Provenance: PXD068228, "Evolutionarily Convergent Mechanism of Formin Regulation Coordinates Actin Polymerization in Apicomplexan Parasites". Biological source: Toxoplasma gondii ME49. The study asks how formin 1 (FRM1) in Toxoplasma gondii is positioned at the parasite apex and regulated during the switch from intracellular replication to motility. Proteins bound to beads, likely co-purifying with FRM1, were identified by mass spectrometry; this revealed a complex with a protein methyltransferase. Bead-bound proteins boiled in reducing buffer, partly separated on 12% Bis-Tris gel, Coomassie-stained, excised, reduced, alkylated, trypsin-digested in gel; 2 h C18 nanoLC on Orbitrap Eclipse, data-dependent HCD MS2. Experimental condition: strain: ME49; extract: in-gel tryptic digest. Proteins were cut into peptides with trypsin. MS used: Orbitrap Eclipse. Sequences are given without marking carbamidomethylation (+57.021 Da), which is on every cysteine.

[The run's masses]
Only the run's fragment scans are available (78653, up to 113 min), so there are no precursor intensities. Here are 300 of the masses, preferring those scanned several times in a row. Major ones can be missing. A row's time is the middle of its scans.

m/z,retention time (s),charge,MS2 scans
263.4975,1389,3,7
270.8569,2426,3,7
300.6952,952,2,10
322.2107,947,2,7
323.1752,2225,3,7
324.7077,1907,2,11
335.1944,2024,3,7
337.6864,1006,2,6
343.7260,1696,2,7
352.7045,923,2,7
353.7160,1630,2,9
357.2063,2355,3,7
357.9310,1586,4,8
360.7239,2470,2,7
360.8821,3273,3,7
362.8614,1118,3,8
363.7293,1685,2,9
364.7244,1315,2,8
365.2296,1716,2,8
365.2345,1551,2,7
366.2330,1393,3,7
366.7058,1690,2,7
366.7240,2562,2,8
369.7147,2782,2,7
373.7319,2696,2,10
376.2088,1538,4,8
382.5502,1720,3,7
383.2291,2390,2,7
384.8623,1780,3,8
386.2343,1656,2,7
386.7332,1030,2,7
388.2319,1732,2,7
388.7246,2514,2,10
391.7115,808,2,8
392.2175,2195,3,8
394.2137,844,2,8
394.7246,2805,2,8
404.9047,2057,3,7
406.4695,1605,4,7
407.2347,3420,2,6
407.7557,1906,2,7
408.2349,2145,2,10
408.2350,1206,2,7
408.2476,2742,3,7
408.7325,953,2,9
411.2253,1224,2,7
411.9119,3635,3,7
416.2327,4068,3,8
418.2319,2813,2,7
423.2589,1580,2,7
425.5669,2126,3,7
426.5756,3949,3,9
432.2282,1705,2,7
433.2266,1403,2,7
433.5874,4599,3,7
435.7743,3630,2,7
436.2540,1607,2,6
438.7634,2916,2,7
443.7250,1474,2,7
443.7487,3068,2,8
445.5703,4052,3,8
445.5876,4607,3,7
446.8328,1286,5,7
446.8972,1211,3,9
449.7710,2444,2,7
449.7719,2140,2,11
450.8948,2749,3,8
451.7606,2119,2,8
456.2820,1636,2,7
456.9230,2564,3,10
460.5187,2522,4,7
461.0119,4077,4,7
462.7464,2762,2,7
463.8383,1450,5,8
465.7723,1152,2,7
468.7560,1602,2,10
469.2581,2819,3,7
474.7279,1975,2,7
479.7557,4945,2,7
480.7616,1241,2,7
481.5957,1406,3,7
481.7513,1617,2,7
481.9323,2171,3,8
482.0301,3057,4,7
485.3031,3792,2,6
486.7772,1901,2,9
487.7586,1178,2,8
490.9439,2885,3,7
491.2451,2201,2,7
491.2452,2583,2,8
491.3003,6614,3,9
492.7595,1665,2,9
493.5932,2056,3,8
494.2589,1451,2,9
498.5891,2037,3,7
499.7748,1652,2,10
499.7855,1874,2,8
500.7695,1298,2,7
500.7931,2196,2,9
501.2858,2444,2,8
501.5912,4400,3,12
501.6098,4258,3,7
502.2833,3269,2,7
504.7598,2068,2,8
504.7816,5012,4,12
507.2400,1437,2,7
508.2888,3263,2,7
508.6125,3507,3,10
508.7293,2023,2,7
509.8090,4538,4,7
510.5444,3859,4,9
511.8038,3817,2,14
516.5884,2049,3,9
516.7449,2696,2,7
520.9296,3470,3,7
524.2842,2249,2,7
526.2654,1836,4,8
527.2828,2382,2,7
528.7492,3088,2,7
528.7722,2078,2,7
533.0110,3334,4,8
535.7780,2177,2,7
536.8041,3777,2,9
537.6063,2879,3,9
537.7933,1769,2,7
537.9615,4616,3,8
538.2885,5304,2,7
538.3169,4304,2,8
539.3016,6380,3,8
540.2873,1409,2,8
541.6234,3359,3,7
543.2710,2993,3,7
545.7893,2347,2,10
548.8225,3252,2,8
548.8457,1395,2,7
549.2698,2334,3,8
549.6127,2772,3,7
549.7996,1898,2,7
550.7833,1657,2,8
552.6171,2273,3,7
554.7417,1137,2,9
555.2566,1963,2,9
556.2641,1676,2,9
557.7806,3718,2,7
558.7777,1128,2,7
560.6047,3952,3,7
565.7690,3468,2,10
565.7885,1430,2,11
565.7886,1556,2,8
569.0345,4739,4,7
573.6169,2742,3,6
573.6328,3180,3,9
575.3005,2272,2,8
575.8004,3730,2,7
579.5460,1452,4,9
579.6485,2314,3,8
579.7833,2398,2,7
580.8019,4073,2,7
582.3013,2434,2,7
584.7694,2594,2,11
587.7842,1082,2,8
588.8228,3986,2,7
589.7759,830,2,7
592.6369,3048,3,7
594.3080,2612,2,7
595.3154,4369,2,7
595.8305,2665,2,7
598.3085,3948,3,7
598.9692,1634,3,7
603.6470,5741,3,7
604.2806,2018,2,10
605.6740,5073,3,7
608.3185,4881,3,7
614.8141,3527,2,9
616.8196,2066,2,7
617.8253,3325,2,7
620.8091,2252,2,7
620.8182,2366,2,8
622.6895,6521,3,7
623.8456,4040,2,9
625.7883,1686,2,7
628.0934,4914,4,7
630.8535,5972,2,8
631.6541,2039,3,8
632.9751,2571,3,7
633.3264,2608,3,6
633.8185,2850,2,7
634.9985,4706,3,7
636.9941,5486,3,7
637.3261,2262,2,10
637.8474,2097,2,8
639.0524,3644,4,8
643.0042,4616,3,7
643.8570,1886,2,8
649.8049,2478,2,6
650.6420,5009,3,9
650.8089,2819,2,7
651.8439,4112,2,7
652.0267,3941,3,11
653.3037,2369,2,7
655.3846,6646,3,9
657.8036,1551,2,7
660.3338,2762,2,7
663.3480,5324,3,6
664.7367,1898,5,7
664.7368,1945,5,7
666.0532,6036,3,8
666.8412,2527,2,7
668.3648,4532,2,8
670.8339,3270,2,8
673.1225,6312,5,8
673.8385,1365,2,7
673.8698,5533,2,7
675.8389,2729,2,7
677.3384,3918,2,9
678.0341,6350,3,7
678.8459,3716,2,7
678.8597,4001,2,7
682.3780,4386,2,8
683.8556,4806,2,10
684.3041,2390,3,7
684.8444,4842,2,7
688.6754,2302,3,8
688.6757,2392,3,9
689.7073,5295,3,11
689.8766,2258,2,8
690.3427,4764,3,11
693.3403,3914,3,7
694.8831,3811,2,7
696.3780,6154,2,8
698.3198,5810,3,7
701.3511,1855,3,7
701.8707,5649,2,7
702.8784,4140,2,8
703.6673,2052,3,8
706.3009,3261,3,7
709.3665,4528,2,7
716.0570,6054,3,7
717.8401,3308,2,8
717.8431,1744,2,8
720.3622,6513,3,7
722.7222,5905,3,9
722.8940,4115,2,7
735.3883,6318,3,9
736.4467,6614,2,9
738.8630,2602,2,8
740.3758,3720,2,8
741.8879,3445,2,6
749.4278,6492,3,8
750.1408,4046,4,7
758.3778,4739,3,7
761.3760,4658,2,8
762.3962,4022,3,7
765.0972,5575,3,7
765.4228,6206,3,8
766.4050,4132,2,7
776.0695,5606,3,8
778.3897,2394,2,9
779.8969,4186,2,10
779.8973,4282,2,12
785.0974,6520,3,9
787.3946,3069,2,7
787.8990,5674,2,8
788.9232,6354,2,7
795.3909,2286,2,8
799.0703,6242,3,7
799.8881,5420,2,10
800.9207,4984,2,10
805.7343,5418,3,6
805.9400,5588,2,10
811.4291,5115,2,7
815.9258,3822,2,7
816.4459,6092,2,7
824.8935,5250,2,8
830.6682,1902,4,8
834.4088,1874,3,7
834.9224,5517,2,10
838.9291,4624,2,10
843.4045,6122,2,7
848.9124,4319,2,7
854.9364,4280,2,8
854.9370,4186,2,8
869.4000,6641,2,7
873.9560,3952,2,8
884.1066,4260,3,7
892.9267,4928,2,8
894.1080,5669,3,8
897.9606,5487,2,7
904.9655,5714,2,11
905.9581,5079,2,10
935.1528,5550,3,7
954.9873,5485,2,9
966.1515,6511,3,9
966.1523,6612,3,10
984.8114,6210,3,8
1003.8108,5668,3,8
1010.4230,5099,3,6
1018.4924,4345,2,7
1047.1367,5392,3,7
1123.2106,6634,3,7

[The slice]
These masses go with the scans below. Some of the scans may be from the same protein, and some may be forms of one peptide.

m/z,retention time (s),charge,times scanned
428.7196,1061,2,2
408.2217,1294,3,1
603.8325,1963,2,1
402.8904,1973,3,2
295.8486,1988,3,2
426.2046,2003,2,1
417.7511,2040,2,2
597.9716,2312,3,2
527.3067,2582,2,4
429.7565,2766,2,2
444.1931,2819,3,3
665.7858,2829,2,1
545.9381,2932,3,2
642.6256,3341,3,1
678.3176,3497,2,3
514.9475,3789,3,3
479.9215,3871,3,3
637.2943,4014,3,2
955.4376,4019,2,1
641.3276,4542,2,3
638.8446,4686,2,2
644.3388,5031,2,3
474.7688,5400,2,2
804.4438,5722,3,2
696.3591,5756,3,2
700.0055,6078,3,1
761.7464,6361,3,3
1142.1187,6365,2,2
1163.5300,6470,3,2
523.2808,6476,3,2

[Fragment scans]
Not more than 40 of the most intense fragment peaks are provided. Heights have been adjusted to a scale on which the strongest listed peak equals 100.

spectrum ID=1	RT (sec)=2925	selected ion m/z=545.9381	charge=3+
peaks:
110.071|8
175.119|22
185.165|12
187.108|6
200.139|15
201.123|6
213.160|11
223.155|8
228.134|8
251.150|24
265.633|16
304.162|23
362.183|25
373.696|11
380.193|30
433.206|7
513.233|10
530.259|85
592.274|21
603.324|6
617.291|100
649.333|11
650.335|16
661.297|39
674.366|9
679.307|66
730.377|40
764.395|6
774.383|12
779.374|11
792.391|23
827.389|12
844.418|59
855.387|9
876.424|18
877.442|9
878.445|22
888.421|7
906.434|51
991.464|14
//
Ranked matches:
1. HLEPDSINISPEER	secure
Protein: Myosin-B/C (O00936)
Ion assignments: y5 617.29, y4 530.26, b6 679.31, y7 844.42, b8 906.43, y6 730.38, b6-H2O 661.30, b3 380.19, b3-H2O 362.18, b2 251.15, y2 304.16, b7 792.39, y1 175.12, a8 878.45, b5 592.27, y4^2 265.63, internal IN-CO 200.14, y7-NH3 827.39, b7-H2O 774.38, y4-NH3 513.23, a2 223.16, internal IN 228.13, immonium H 110.07, y3 433.21, b8-H2O 888.42, internal SI 201.12, a7 764.40

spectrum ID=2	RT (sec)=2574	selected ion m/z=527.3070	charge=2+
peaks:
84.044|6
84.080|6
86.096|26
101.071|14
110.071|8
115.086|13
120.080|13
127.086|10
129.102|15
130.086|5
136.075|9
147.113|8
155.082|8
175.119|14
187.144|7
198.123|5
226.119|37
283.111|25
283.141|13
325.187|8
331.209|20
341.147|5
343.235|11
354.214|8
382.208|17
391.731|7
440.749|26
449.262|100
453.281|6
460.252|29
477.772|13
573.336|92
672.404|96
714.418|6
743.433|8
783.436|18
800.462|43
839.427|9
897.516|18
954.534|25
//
Ranked matches:
1. VGPQVIEGVR	secure
Protein: Myosin-B/C (O00936)
Ion assignments: y8^2 449.26, y6 672.40, y5 573.34, y7 800.46, internal PQ 226.12, y4 460.25, immonium L/I 86.10, y8-NH3^2 440.75, y9 954.53, y3 331.21, y8 897.52, y7-NH3 783.44, b4 382.21, a2 129.10, y1 175.12, immonium Q 101.07, internal GPQ 283.14, y9^2 477.77, internal GP-CO 127.09, a4 354.21, internal PQV 325.19, internal GP 155.08, y7-H2O^2 391.73, immonium E-H2O 84.04, internal PQ-CO 198.12

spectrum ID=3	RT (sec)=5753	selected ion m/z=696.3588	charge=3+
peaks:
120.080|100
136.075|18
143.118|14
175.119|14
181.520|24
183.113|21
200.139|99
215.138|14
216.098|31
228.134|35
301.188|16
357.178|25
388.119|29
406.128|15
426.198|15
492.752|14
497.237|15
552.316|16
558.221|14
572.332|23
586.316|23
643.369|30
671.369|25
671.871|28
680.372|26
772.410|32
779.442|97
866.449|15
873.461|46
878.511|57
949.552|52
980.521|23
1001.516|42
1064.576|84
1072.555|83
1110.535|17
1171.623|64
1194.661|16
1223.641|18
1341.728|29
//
Ranked matches:
1. NLEEM(ox)IGIVAQTEAHFIR	secure
Protein: Myosin-B/C (O00936)
Ion assignments: immonium F 120.08, a2 200.14, y9 1072.56, y10 1171.62, y7 873.46, y8 1001.52, b2 228.13, y6 772.41, y5 643.37, internal EEM(ox)-H2O 388.12, y12 1341.73, y12^2 M+1 671.87, b3 357.18, y12^2 671.37, y10^2 586.32, y4 572.33, internal EEM(ox) 406.13, y1 175.12, y8-NH3^2 492.75

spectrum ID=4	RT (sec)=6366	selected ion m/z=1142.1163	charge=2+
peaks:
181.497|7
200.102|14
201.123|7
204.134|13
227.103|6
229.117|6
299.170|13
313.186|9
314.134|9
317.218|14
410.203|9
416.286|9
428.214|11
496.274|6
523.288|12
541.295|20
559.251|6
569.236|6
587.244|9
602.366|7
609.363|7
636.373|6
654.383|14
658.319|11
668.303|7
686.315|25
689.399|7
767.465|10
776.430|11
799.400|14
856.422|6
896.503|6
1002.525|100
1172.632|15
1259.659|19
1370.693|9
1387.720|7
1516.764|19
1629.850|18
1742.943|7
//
Ranked matches:
1. EVAQLLLEQSGIPESSWVIGK	secure
Protein: Myosin-B/C (O00936)
Ion assignments: y9 1002.53, internal PESSWV 686.32, b5 541.30, y12 1259.66, y14 1516.76, y15 1629.85, y11 1172.63, y3 317.22, b6 654.38, internal AQ 200.10, internal VAQ 299.17, y2 204.13, b5-H2O 523.29, b4 428.21, y7 776.43, b7 767.47, b4-H2O 410.20, internal PES 314.13, internal AQL 313.19, internal PESSW 587.24, y4 416.29, y13-NH3 1370.69, y16 1742.94, y13 1387.72, y5 602.37, y6 689.40, a2 201.12, internal PE 227.10, b2 229.12, b6-H2O 636.37, b8 896.50

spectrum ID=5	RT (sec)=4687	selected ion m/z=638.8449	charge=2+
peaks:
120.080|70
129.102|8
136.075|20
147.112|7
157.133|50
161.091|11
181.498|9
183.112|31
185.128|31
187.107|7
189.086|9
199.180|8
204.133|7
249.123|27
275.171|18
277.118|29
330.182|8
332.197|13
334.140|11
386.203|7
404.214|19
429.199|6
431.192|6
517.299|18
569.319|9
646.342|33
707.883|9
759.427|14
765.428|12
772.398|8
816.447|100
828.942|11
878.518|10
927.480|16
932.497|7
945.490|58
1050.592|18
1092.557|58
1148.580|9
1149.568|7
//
Ranked matches:
1. ALFEGIEIEAGK	secure
Protein: Myosin-B/C (O00936)
Ion assignments: y8 816.45, immonium F 120.08, y10 1092.56, y9 945.49, a2 157.13, y6 646.34, b2 185.13, internal FE 277.12, internal FE-CO 249.12, y4 404.21, y5 517.30, y3 275.17, y9-H2O 927.48, y7 759.43, b3 332.20, internal FEG 334.14, y1-H2O 129.10, y1 147.11, y2-NH3 187.11, y2 204.13, y4-H2O 386.20, internal EGIE 429.20

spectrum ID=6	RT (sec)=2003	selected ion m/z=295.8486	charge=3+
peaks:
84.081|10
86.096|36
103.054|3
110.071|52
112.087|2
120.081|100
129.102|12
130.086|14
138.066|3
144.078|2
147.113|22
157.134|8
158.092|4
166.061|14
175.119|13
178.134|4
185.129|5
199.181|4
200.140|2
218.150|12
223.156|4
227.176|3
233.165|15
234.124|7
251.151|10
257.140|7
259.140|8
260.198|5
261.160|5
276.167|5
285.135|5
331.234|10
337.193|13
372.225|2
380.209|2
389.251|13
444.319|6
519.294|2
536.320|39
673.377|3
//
Ranked matches:
1. VIHFLTR	secure
Protein: Myosin-B/C (O00936)
Ion assignments: immonium F 120.08, immonium H 110.07, y4 536.32, immonium L/I 86.10, internal FL-CO 233.17, y5^2 337.19, y3 389.25, y1 175.12, internal IH 251.15, y2-NH3 259.14, internal HF-CO 257.14, y2 276.17, internal HF 285.14, internal FL 261.16, y1-NH3 158.09, internal IH-CO 223.16, y5 673.38, y4-NH3 519.29, y3-NH3 372.23, immonium R-NH3 112.09

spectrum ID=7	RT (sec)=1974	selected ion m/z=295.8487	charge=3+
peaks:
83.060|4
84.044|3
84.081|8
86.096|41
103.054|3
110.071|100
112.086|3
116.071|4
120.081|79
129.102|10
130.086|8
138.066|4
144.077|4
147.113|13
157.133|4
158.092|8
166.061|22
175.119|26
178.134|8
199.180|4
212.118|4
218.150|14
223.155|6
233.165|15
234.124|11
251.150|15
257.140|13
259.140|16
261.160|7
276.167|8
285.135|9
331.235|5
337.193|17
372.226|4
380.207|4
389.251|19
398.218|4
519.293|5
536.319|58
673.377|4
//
Same precursor as scan 6 and at about the same time. The peaks in common include scan 6's y1, y2, y3, y4, y5 and y5^2.
Ranked matches:
1. VIHFLTR	secure
Protein: Myosin-B/C (O00936)
Ion assignments: immonium H 110.07, immonium F 120.08, y4 536.32, immonium L/I 86.10, y1 175.12, y3 389.25, y5^2 337.19, y2-NH3 259.14, internal FL-CO 233.17, internal IH 251.15, internal HF-CO 257.14, internal HF 285.14, y2 276.17, y1-NH3 158.09, internal FL 261.16, internal IH-CO 223.16, y4-NH3 519.29, y5 673.38, y3-NH3 372.23, internal IHF 398.22, immonium R-NH3 112.09

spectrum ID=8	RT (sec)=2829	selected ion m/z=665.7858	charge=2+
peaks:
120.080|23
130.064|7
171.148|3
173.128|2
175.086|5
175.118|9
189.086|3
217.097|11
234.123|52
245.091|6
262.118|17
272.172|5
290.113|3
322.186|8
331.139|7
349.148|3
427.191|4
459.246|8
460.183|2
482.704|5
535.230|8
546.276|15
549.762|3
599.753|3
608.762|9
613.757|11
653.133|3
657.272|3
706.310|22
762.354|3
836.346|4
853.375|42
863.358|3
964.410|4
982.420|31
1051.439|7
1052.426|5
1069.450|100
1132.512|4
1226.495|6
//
Ranked matches:
1. NFSEFCSHFR	secure
Protein: Myosin-B/C (O00936)
Ion assignments: y8 1069.45, a2 234.12, y6 853.38, y7 982.42, immonium F 120.08, y5 706.31, b2 262.12, y4 546.28, y9^2 608.76, y1 175.12, y3 459.25, y2 322.19, y8^2 535.23, b3-H2O 331.14, y8-H2O 1051.44, b2-NH3 245.09, y8-NH3 1052.43, y7-H2O^2 482.70, y6-NH3 836.35, y6^2 427.19, y7-H2O 964.41, b3 349.15, precursor-NH3^2 657.27, y9-H2O^2 599.75, b4-H2O 460.18

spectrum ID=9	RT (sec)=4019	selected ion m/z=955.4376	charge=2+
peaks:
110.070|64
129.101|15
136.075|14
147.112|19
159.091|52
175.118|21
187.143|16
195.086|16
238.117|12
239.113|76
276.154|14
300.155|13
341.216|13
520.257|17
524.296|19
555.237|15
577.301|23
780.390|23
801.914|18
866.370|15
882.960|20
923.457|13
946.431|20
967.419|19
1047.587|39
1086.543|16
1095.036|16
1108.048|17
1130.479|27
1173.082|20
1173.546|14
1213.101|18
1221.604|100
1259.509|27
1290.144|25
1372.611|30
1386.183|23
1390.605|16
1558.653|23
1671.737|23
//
Ranked matches:
1. HTIADIEYTCEGMLEK	secure
Protein: Myosin-B/C (O00936)
Ion assignments: b2 239.11, immonium H 110.07, y11 1372.61, y10 1259.51, y9 1130.48, b7 780.39, y13 1558.65, y5 577.30, y14 1671.74, precursor-H2O^2 946.43, y8 967.42, y1 147.11, b5-H2O 520.26, b12 1390.61, y1-H2O 129.10, y7 866.37, y2 276.15, immonium Y 136.08, internal IAD 300.16

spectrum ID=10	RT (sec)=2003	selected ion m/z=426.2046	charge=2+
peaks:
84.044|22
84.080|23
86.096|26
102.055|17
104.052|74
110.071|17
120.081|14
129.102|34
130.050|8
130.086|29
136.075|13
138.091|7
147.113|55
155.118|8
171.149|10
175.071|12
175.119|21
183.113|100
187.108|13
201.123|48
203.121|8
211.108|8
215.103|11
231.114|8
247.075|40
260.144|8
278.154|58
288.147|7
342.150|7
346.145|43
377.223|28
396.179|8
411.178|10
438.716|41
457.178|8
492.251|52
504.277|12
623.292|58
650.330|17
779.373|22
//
Ranked matches:
1. EVMDVMK	secure
Protein: Myosin-B/C (O00936)
Ion assignments: immonium M 104.05, y2 278.15, y5 623.29, y1 147.11, y4 492.25, a2 201.12, internal VMD 346.15, internal MD 247.08, y1-H2O 129.10, y1-NH3 130.09, y3 377.22, immonium K-NH3 84.08, immonium E-H2O 84.04, a1 102.06, internal DV-CO 187.11, internal DV 215.10, b4-H2O 457.18, b2-H2O 211.11, y2-H2O 260.14, b3-H2O 342.15

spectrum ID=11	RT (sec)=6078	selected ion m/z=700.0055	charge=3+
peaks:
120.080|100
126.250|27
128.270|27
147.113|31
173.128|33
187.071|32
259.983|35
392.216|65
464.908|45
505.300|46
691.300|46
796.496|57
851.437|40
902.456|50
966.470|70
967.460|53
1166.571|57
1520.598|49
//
Ranked matches:
1. ADFEEVLQSLDAM(ox)QITGSK	probable
Protein: Myosin-B/C (O00936)
Ion assignments: immonium F 120.08, y9 966.47, y4 392.22, y11 1166.57, y9-CH4SO 902.46, y5 505.30, b6 691.30, y8 851.44, b2 187.07, y1 147.11

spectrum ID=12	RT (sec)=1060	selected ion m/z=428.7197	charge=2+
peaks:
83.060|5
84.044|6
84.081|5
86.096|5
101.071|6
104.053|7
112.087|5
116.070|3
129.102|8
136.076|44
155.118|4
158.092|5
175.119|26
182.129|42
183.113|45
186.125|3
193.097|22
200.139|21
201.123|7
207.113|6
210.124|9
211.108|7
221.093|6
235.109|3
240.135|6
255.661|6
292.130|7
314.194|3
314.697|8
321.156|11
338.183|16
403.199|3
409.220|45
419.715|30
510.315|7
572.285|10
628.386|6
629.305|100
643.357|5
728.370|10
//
Ranked matches:
1. QVGYAYR	secure
Protein: Myosin-B/C (O00936)
Ion assignments: y5 629.31, y3 409.22, immonium Y 136.08, precursor-H2O^2 419.72, y1 175.12, internal GY-CO 193.10, a2 200.14, y2 338.18, y2-NH3 321.16, y4 572.29, y6 728.37, b2-H2O 210.12, internal GYA 292.13, b2-NH3 211.11, internal GY 221.09, internal YA-CO 207.11, immonium Q-NH3 84.04, a1 101.07, y1-NH3 158.09, immonium R-NH3 112.09, internal YA 235.11

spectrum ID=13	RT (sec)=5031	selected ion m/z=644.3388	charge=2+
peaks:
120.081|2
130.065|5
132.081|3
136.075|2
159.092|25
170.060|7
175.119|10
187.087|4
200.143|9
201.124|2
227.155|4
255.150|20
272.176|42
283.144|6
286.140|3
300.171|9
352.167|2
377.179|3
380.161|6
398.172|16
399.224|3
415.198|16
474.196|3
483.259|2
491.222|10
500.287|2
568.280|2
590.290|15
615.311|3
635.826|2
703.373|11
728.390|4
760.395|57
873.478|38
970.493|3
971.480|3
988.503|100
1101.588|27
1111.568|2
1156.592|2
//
Ranked matches:
1. WLDLGLVNSDR	secure
Protein: Myosin-B/C (O00936)
Ion assignments: y9 988.50, y7 760.40, a2 272.18, y8 873.48, y10 1101.59, immonium W 159.09, b3 415.20, y5 590.29, y6 703.37, y1 175.12, y4 491.22, b2 300.17, y9-NH3 971.48, y9-H2O 970.49, y3 377.18, y4-NH3 474.20, internal DLG 286.14, internal LDLG 399.22, precursor-NH3^2 635.83

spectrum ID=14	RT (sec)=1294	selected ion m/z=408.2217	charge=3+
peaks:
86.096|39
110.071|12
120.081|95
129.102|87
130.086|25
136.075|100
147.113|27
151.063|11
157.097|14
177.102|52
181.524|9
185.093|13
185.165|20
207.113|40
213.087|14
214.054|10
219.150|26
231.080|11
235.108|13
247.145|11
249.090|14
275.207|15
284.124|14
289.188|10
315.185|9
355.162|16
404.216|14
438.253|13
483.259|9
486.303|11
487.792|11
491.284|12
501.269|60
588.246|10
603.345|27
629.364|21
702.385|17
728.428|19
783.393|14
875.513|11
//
Ranked matches:
1. TM(ox)VFVKPDAAK	secure
Protein: Myosin-B/C (O00936)
Ion assignments: immonium F 120.08, y1-H2O 129.10, y5 501.27, y1 147.11, y1-NH3 130.09, y6 629.36, y7 728.43, internal PDAA 355.16, b2 249.09, internal PDA 284.12, y4 404.22, b2-CH4SO 185.09, y8^2 438.25, b2-H2O 231.08, y8 875.51, y9^2 487.79, y3 289.19, y5-H2O 483.26, y6^2 315.19

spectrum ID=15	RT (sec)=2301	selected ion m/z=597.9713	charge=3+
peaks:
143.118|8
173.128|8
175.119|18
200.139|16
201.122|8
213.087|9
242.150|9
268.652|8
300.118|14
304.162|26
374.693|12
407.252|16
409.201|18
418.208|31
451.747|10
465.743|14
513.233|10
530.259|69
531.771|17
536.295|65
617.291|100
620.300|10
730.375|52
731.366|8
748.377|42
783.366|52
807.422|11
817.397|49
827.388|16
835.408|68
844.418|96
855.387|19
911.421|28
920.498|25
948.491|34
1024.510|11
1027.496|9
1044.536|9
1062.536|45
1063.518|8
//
Relative to scan 1, the neutral mass is about 156.10 Da heavier. Recurring here: scan 1's y1, y2, y4, y5, y6 and y7. Shifted by that mass: scan 1's b2 to 407.25 (b3 here), b3 to 536.30 (b4 here), b5 to 748.38 (b6 here), b6 to 835.41 (b7 here), b7 to 948.49 (b8 here).
Ranked matches:
1. RHLEPDSINISPEER	secure
Protein: Myosin-B/C (O00936)
Ion assignments: y5 617.29, y7 844.42, y4 530.26, b7 835.41, b4 536.30, y6 730.38, b7-H2O 817.40, b9 1062.54, b6 748.38, b8 948.49, b7^2 418.21, y2 304.16, a8 920.50, y1 175.12, b7-H2O^2 409.20, b9^2 531.77, y7-NH3 827.39, b3 407.25, internal PDS 300.12, b8-H2O^2 465.74, b6^2 374.69, y11-NH3^2 620.30, y4-NH3 513.23, internal PD 213.09, y9 1044.54, b4^2 268.65, internal SI-CO 173.13, internal SI 201.12

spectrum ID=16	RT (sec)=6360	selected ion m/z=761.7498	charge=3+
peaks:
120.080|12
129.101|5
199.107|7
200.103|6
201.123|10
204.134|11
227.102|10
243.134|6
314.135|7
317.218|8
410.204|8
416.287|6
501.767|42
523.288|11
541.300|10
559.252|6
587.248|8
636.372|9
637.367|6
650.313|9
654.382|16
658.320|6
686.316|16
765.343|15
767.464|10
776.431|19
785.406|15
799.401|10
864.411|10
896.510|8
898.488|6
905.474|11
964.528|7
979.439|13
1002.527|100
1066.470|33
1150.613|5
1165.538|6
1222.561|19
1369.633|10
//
Same neutral mass as scan 4, in a different charge state and at about the same time. Shared peaks include that scan's b6, b7, b8, y2, y3, y4, y7 and y9.
Ranked matches:
1. EVAQLLLEQSGIPESSWVIGK	secure
Protein: Myosin-B/C (O00936)
Ion assignments: y9 1002.53, y9^2 501.77, y7 776.43, internal PESSWV 686.32, b6 654.38, b5-H2O 523.29, y2 204.13, y8 905.47, b7 767.46, internal PE 227.10, a2 201.12, b5 541.30, b6-H2O 636.37, y3 317.22, b4-H2O 410.20, internal PESSW 587.25, b8 896.51, internal PE-CO 199.11, internal PES 314.14, internal LE 243.13, y4 416.29, internal AQ 200.10, y1-H2O 129.10, b11-H2O 1150.61
Likely interfering peptide: ISSTELATIFGVSDVDSETWK, charge 3, m/z 762.38; its peaks: y5 650.31, y6 765.34, y7 864.41, y8 979.44, y9 1066.47, y10 1165.54, y11 1222.56, y12 1369.63

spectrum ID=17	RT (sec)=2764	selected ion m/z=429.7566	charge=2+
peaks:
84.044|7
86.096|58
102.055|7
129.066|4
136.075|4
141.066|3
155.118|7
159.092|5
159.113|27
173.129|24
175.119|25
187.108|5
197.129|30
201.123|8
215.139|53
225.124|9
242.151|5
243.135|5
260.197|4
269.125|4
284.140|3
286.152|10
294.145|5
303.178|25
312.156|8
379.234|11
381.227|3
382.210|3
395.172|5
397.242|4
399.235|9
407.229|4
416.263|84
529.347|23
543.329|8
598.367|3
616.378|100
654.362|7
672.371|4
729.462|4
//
Ranked matches:
1. ELSILQR	secure
Protein: Myosin-B/C (O00936)
Ion assignments: y5 616.38, y3 416.26, immonium L/I 86.10, a2 215.14, y1 175.12, y2 303.18, internal LS-CO 173.13, y4 529.35, y2-NH3 286.15, b2-H2O 225.12, y3-NH3 399.24, internal LS 201.12, b3-H2O 312.16, a1 102.06, immonium E-H2O 84.04, internal LQ 242.15, b2 243.14, y6 729.46, y5-H2O 598.37

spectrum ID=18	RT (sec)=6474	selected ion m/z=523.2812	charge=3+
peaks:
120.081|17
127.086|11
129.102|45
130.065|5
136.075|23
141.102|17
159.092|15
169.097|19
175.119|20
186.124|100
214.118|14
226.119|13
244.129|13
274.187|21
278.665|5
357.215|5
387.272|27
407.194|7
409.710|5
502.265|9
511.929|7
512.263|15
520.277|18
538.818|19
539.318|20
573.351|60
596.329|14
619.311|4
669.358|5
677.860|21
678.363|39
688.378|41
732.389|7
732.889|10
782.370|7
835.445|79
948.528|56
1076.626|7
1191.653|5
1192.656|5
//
Ranked matches:
1. NVYDKLFDWLVR	secure
Protein: Myosin-B/C (O00936)
Ion assignments: a2 186.12, y6 835.45, y4 573.35, y7 948.53, y5 688.38, y3 387.27, immonium Y 136.08, y10^2 677.86, y2 274.19, y8^2 M+1 539.32, y1 175.12, y8^2 538.82, internal YDKL 520.28, immonium F 120.08, immonium W 159.09, y9^2 596.33, b2 214.12, internal DK 244.13, internal YDK 407.19, y8 1076.63, y4-NH3^2 278.67, internal DKL 357.22, y9 M+1 1192.66, y9 1191.65, y6-NH3^2 409.71

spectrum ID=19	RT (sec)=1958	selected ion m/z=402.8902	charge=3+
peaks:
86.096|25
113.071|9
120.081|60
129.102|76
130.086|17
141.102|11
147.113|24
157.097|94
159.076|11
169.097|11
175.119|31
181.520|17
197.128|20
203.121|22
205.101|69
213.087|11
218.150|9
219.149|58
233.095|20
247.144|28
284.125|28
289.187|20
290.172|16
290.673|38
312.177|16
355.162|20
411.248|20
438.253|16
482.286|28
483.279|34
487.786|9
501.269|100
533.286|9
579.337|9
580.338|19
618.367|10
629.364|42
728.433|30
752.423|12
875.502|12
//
Relative to scan 14, this peptide measures about 15.99 Da lighter. The peaks in common include that scan's y1, y3, y5, y6, y7, y8, y8^2 and y9^2. Shifted by that mass: that scan's b2 to 233.10.
Ranked matches:
1. TMVFVKPDAAK	secure
Protein: Myosin-B/C (O00936)
Ion assignments: y5 501.27, y1-H2O 129.10, a2 205.10, immonium F 120.08, y6 629.36, y7 728.43, internal PDA 284.13, y1 147.11, internal PDAA 355.16, b2 233.10, y3 289.19, y1-NH3 130.09, y8^2 438.25, y8 875.50, y9^2 487.79, y2 218.15

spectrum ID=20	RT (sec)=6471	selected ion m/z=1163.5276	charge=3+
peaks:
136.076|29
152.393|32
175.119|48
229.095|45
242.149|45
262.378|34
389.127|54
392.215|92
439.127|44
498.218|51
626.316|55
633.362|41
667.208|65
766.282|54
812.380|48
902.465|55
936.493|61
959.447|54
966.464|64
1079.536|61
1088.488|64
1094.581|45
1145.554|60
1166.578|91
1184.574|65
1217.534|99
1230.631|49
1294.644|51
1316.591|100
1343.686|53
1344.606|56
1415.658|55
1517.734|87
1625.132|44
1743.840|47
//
Compared with scan 11, this peptide measures about 1390.57 Da heavier. Shared peaks include scan 11's y4, y9 and y11.
Ranked matches:
1. NGGCYDVPGIDDKADFEEVLQSLDAM(ox)QITGSK	probable
Protein: Myosin-B/C (O00936)
Ion assignments: y4 392.22, y11 1166.58, b6 667.21, y9 966.46, y10 1079.54, y9-CH4SO 902.47, internal PGIDDK 626.32, b4 389.13, b7 766.28, y12 1294.64, b3 229.10, internal CYD 439.13, y6 633.36, immonium Y 136.08

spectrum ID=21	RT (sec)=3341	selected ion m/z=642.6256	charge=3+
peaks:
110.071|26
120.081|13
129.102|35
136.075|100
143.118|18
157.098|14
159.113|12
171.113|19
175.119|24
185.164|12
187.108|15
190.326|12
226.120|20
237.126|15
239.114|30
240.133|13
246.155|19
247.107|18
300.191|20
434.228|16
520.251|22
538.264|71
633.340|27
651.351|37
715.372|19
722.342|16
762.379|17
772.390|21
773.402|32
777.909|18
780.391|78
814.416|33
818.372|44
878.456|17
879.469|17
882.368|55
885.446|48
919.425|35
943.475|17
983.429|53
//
Compared with scan 9, the neutral mass is about 15.99 Da heavier. Recurring here: that scan's b2 and b7. Shifted by that mass: that scan's y7 to 882.37, y8 to 983.43.
Ranked matches:
1. HTIADIEYTCEGM(ox)LEK	probable
Protein: Myosin-B/C (O00936)
Ion assignments: immonium Y 136.08, b7 780.39, b5 538.26, y7 882.37, y8 983.43, y7-CH4SO 818.37, b6 651.35, y1-H2O 129.10, y8-CH4SO 919.43, b2 239.11, b6-H2O 633.34, immonium H 110.07, b5-H2O 520.25, b7-H2O 762.38, y6 722.34

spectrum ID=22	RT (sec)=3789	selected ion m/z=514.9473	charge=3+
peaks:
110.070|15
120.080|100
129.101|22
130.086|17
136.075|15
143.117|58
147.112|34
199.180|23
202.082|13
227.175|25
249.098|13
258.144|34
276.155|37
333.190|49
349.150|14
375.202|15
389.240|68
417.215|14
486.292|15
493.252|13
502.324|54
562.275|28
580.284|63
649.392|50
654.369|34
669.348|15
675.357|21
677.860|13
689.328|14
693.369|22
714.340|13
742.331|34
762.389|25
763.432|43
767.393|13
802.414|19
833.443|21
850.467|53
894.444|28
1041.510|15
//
Ranked matches:
1. GIQHGSISNFLLEK	secure
Protein: Myosin-B/C (O00936)
Ion assignments: immonium F 120.08, y3 389.24, b6 580.28, a2 143.12, y4 502.32, y7 850.47, y5 649.39, y6 763.43, y2 276.16, y2-H2O 258.14, y1 147.11, b6-H2O 562.28, b9 894.44, internal LL 227.18, b8-H2O 762.39, internal LL-CO 199.18, y1-H2O 129.10, b7 693.37, b7-H2O 675.36, y7-NH3 833.44, y1-NH3 130.09, internal NFL 375.20, immonium H 110.07, b10 1041.51, internal SNF 349.15, internal SN 202.08, b5 493.25, y12-H2O^2 677.86

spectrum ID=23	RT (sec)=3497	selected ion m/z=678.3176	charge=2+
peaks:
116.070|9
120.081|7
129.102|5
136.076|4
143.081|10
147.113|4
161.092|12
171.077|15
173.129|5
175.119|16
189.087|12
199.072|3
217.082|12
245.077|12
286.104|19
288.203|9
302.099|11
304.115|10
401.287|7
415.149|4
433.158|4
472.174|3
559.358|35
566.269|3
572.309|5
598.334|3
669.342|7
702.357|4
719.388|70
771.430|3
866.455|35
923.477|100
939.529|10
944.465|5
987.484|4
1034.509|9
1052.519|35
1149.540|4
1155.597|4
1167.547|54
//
Ranked matches:
1. STDEGFCGTILR	secure
Protein: Myosin-B/C (O00936)
Ion assignments: y8 923.48, y6 719.39, y10 1167.55, y5 559.36, y7 866.46, y9 1052.52, b3-H2O 286.10, y1 175.12, b2-H2O 171.08, b2 189.09, a2 161.09, internal DE 245.08, internal TD 217.08, internal DEG 302.10, b3 304.12, y2 288.20, y9-H2O 1034.51, immonium F 120.08, y3 401.29, b4-H2O 415.15, y10-H2O 1149.54, y6-NH3 702.36, b4 433.16, internal TD-H2O 199.07

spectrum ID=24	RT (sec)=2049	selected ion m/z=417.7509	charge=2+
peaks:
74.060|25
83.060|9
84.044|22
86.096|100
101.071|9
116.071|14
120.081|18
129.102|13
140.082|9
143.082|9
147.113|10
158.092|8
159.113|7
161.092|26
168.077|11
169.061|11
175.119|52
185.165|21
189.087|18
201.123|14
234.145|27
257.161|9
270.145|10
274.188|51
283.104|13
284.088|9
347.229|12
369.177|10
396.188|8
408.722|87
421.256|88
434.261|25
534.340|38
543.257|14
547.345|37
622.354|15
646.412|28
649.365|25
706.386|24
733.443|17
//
Ranked matches:
1. TSVLSLSK	secure
Protein: Myosin-B/C (O00936)
Ion assignments: immonium L/I 86.10, y5 547.35, y6 646.41, y2 234.15, a2 161.09, a1 74.06, y4 434.26, b2 189.09, y7 733.44, y1-H2O 129.10, y3 347.23, b3-H2O 270.15, y1 147.11
Likely interfering peptide: QGDLFVR, charge 2, m/z 417.73; its peaks: y1 175.12, y2 274.19, y3 421.26, y4 534.34, y5 649.37, y6 706.39

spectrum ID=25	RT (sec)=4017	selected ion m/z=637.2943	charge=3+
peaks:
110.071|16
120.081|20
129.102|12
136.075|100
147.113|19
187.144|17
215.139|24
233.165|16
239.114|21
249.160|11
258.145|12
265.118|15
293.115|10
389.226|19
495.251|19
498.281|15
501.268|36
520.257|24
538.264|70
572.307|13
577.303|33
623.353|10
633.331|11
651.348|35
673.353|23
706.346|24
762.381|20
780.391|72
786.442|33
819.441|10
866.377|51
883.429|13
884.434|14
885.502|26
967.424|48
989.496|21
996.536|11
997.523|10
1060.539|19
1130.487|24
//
The same neutral mass as scan 9, in a different charge state and at about the same time. Recurring here: that scan's b2, b7, y1, y5, y7, y8 and y9.
Ranked matches:
1. HTIADIEYTCEGMLEK	secure
Protein: Myosin-B/C (O00936)
Ion assignments: immonium Y 136.08, b7 780.39, b5 538.26, y7 866.38, y8 967.42, b6 651.35, y5 577.30, y9 1130.49, y6 706.35, internal TI 215.14, b5-H2O 520.26, b2 239.11, b7-H2O 762.38, y1 147.11, internal TI-CO 187.14, immonium H 110.07, internal YT 265.12, y1-H2O 129.10, y2-H2O 258.15, b6-H2O 633.33, a6 623.35, internal EY 293.12

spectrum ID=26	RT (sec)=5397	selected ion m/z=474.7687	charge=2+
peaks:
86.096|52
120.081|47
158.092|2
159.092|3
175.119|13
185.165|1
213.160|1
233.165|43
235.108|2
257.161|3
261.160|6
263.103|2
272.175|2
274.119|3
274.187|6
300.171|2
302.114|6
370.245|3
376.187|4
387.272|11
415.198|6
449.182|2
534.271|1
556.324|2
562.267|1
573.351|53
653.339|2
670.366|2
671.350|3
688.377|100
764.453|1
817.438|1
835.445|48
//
Relative to scan 18, this peptide measures about 619.30 Da lighter. Recurring here: scan 18's y1, y2, y3, y4, y5 and y6.
Ranked matches:
1. LFDWLVR	secure
Protein: Myosin-B/C (O00936)
Ion assignments: y5 688.38, y4 573.35, immonium L/I 86.10, y6 835.45, immonium F 120.08, a2 233.17, y1 175.12, y3 387.27, internal DW 302.11, internal DWL 415.20, b2 261.16, y2 274.19, b3 376.19, immonium W 159.09, y2-NH3 257.16, internal DW-CO 274.12, y3-NH3 370.25, y5-NH3 671.35, internal FDW 449.18, internal FD 263.10, internal WL-CO 272.18, y4-NH3 556.32, internal WL 300.17, y5-H2O 670.37, internal FD-CO 235.11, y1-NH3 158.09, y6-H2O 817.44, internal LV 213.16, b4 562.27, internal LV-CO 185.17, a4 534.27

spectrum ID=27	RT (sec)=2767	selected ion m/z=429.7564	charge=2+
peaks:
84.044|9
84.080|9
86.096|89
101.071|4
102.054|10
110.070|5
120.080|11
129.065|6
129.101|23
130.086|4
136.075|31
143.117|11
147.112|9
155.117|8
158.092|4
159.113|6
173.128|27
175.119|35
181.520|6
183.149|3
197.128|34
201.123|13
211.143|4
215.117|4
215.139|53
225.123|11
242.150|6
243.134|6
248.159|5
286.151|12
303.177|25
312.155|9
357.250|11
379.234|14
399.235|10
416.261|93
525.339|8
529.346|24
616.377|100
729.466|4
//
Same precursor as scan 17 and at about the same time. Recurring here: scan 17's b2, y1, y2, y3, y4, y5 and y6.
Ranked matches:
1. ELSILQR	secure
Protein: Myosin-B/C (O00936)
Ion assignments: y5 616.38, y3 416.26, immonium L/I 86.10, a2 215.14, y1 175.12, internal LS-CO 173.13, y2 303.18, y4 529.35, internal LS 201.12, y2-NH3 286.15, b2-H2O 225.12, y3-NH3 399.24, a1 102.05, immonium E-H2O 84.04, b3-H2O 312.16, internal LQ 242.15, b2 243.13, y1-NH3 158.09, immonium Q 101.07, y6 729.47

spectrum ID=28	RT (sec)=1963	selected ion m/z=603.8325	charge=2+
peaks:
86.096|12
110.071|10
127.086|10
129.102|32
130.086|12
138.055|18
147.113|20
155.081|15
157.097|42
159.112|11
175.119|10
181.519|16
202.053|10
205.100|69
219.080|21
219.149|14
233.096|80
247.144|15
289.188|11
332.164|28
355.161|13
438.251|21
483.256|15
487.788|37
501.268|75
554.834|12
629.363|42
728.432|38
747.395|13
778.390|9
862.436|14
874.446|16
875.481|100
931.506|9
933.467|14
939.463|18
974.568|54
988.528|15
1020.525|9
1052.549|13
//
The same neutral mass as scan 19, at another charge and at about the same time. The peaks in common include scan 19's b2, y1, y3, y5, y6, y7, y8^2 and y9^2.
Ranked matches:
1. TMVFVKPDAAK	secure
Protein: Myosin-B/C (O00936)
Ion assignments: b2 233.10, y5 501.27, a2 205.10, y9 974.57, y6 629.36, y7 728.43, y9^2 487.79, y1-H2O 129.10, b3 332.16, y8^2 438.25, y1 147.11, internal VF 247.14, y5-H2O 483.26, internal VF-CO 219.15, internal PDAA 355.16, y1-NH3 130.09, y3 289.19

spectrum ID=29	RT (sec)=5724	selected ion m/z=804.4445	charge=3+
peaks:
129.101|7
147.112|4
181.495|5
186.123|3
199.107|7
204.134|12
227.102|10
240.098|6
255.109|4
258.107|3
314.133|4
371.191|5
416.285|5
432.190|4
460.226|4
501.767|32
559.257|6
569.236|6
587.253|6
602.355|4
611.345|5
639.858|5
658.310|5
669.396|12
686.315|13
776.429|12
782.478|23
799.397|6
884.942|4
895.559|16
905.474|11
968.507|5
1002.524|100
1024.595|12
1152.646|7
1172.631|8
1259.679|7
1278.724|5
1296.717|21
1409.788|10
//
Compared with scan 16, this peptide measures about 128.08 Da heavier. The peaks in common include that scan's y2, y4, y7, y8, y9 and y9^2. Shifted by that mass: that scan's b5 to 669.40 (b6 here), b6 to 782.48 (b7 here), b7 to 895.56 (b8 here), b8 to 1024.60 (b9 here).
Ranked matches:
1. KEVAQLLLEQSGIPESSWVIGK	secure
Protein: Myosin-B/C (O00936)
Ion assignments: y9 1002.52, y9^2 501.77, b7 782.48, b12 1296.72, b8 895.56, internal PESSWV 686.32, y7 776.43, y2 204.13, b9 1024.60, b6 669.40, y8 905.47, b13 1409.79, internal PE 227.10, y11 1172.63, y1-H2O 129.10, b10 1152.65, internal PE-CO 199.11, y12 1259.68, internal EQ-H2O 240.10, internal LEQ 371.19, b12-H2O 1278.72, b12-H2O^2 639.86, y4 416.29, b11-H2O^2 611.35, y1 147.11, y5 602.36, internal PES 314.13, internal EQ 258.11, y2-H2O 186.12

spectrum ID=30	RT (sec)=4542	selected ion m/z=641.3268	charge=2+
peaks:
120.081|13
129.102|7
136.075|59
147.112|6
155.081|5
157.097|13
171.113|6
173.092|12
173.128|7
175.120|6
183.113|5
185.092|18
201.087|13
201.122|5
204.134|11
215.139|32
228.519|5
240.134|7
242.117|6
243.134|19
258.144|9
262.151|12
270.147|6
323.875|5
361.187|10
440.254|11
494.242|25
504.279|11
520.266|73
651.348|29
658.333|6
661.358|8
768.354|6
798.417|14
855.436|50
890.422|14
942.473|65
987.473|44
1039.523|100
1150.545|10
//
Ranked matches:
1. LEPSGFFLESR	secure
Protein: Myosin-B/C (O00936)
Ion assignments: y9 1039.52, y9^2 520.27, y8 942.47, y7 855.44, a2 215.14, y5 651.35, b2 243.13, internal PS 185.09, y6 798.42, internal PS-CO 157.10, immonium F 120.08, y2 262.15, y4 504.28, y10-H2O 1150.55, y1 175.12

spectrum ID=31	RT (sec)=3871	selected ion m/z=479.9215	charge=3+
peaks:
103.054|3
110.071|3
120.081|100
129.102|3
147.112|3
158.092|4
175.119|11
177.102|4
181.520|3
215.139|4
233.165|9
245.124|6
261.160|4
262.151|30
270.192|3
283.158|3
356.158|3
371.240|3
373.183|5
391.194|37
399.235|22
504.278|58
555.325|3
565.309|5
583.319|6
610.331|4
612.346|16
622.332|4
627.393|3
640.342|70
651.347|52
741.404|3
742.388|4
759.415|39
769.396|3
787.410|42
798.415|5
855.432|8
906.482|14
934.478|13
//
Relative to scan 30, the neutral mass is about 156.10 Da heavier. Recurring here: that scan's y1, y2, y4, y5, y6 and y7. Moved by the same mass: scan 30's b2 to 399.24 (b3 here).
Ranked matches:
1. RLEPSGFFLESR	secure
Protein: Myosin-B/C (O00936)
Ion assignments: immonium F 120.08, b6 640.34, y4 504.28, y5 651.35, b7 787.41, a7 759.42, y3 391.19, y2 262.15, b3 399.24, a6 612.35, a8 906.48, b8 934.48, y1 175.12, internal FL-CO 233.17, y7 855.43, y2-NH3 245.12, b5 583.32, y6 798.42, y3-H2O 373.18, b5-H2O 565.31, y1-NH3 158.09, b6-H2O 622.33, internal FL 261.16, b2 270.19, a3 371.24, a5 555.33, b7-H2O 769.40, b5-H2O^2 283.16

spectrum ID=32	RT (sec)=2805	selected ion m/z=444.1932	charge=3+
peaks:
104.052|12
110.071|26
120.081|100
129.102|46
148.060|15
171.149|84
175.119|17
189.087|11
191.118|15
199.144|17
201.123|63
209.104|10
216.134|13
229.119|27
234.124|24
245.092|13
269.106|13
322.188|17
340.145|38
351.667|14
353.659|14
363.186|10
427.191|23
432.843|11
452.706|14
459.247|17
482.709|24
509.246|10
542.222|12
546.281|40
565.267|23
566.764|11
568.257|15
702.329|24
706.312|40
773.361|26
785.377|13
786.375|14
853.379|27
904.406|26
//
Same neutral mass as scan 8, at another charge and at about the same time. Shared peaks include that scan's y1, y2, y3, y4, y5, y6 and y6^2.
Ranked matches:
1. NFSEFCSHFR	secure
Protein: Myosin-B/C (O00936)
Ion assignments: immonium F 120.08, y5 706.31, y4 546.28, y6 853.38, immonium H 110.07, y7-H2O^2 482.71, a2 234.12, y6^2 427.19, y2 322.19, y3 459.25, y1 175.12, y5^2 353.66, b2-NH3 245.09

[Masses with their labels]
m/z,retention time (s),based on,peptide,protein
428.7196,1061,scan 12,QVGYAYR,Myosin-B/C (O00936)
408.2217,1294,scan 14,TM(ox)VFVKPDAAK,Myosin-B/C (O00936)
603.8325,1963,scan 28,TMVFVKPDAAK,Myosin-B/C (O00936)
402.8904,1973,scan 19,TMVFVKPDAAK,Myosin-B/C (O00936)
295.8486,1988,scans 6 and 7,VIHFLTR,Myosin-B/C (O00936)
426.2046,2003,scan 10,EVMDVMK,Myosin-B/C (O00936)
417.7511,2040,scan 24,TSVLSLSK,Myosin-B/C (O00936)
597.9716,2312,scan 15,RHLEPDSINISPEER,Myosin-B/C (O00936)
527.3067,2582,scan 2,VGPQVIEGVR,Myosin-B/C (O00936)
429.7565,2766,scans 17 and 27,ELSILQR,Myosin-B/C (O00936)
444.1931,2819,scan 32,NFSEFCSHFR,Myosin-B/C (O00936)
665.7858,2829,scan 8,NFSEFCSHFR,Myosin-B/C (O00936)
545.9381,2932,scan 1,HLEPDSINISPEER,Myosin-B/C (O00936)
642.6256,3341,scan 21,HTIADIEYTCEGM(ox)LEK,Myosin-B/C (O00936)
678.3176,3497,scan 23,STDEGFCGTILR,Myosin-B/C (O00936)
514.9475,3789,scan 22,GIQHGSISNFLLEK,Myosin-B/C (O00936)
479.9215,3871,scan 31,RLEPSGFFLESR,Myosin-B/C (O00936)
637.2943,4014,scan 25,HTIADIEYTCEGMLEK,Myosin-B/C (O00936)
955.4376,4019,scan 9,HTIADIEYTCEGMLEK,Myosin-B/C (O00936)
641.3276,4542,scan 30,LEPSGFFLESR,Myosin-B/C (O00936)
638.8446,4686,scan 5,ALFEGIEIEAGK,Myosin-B/C (O00936)
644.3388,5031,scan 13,WLDLGLVNSDR,Myosin-B/C (O00936)
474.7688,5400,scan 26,LFDWLVR,Myosin-B/C (O00936)
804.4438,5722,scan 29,KEVAQLLLEQSGIPESSWVIGK,Myosin-B/C (O00936)
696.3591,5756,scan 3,NLEEM(ox)IGIVAQTEAHFIR,Myosin-B/C (O00936)
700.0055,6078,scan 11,ADFEEVLQSLDAM(ox)QITGSK,Myosin-B/C (O00936)
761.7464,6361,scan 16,EVAQLLLEQSGIPESSWVIGK,Myosin-B/C (O00936)
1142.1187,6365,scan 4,EVAQLLLEQSGIPESSWVIGK,Myosin-B/C (O00936)
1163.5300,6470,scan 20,NGGCYDVPGIDDKADFEEVLQSLDAM(ox)QITGSK,Myosin-B/C (O00936)
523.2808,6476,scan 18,NVYDKLFDWLVR,Myosin-B/C (O00936)

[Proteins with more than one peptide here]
- Scans 1, 2, 3, 4, 5, 6, 7, 8, 9, 10, 11, 12, 13, 14, 15, 16, 17, 18, 19, 20, 21, 22, 23, 24, 25, 26, 27, 28, 29, 30, 31 and 32: 24 peptides of Myosin-B/C (O00936). These scans cover residues 268-281, 327-358, 424-433, 440-459, 561-584, 595-610, 618-624, 633-644, 658-675, 710-716, 718-738, 741-780, 809-815 and 822-836 of its 1171 residues.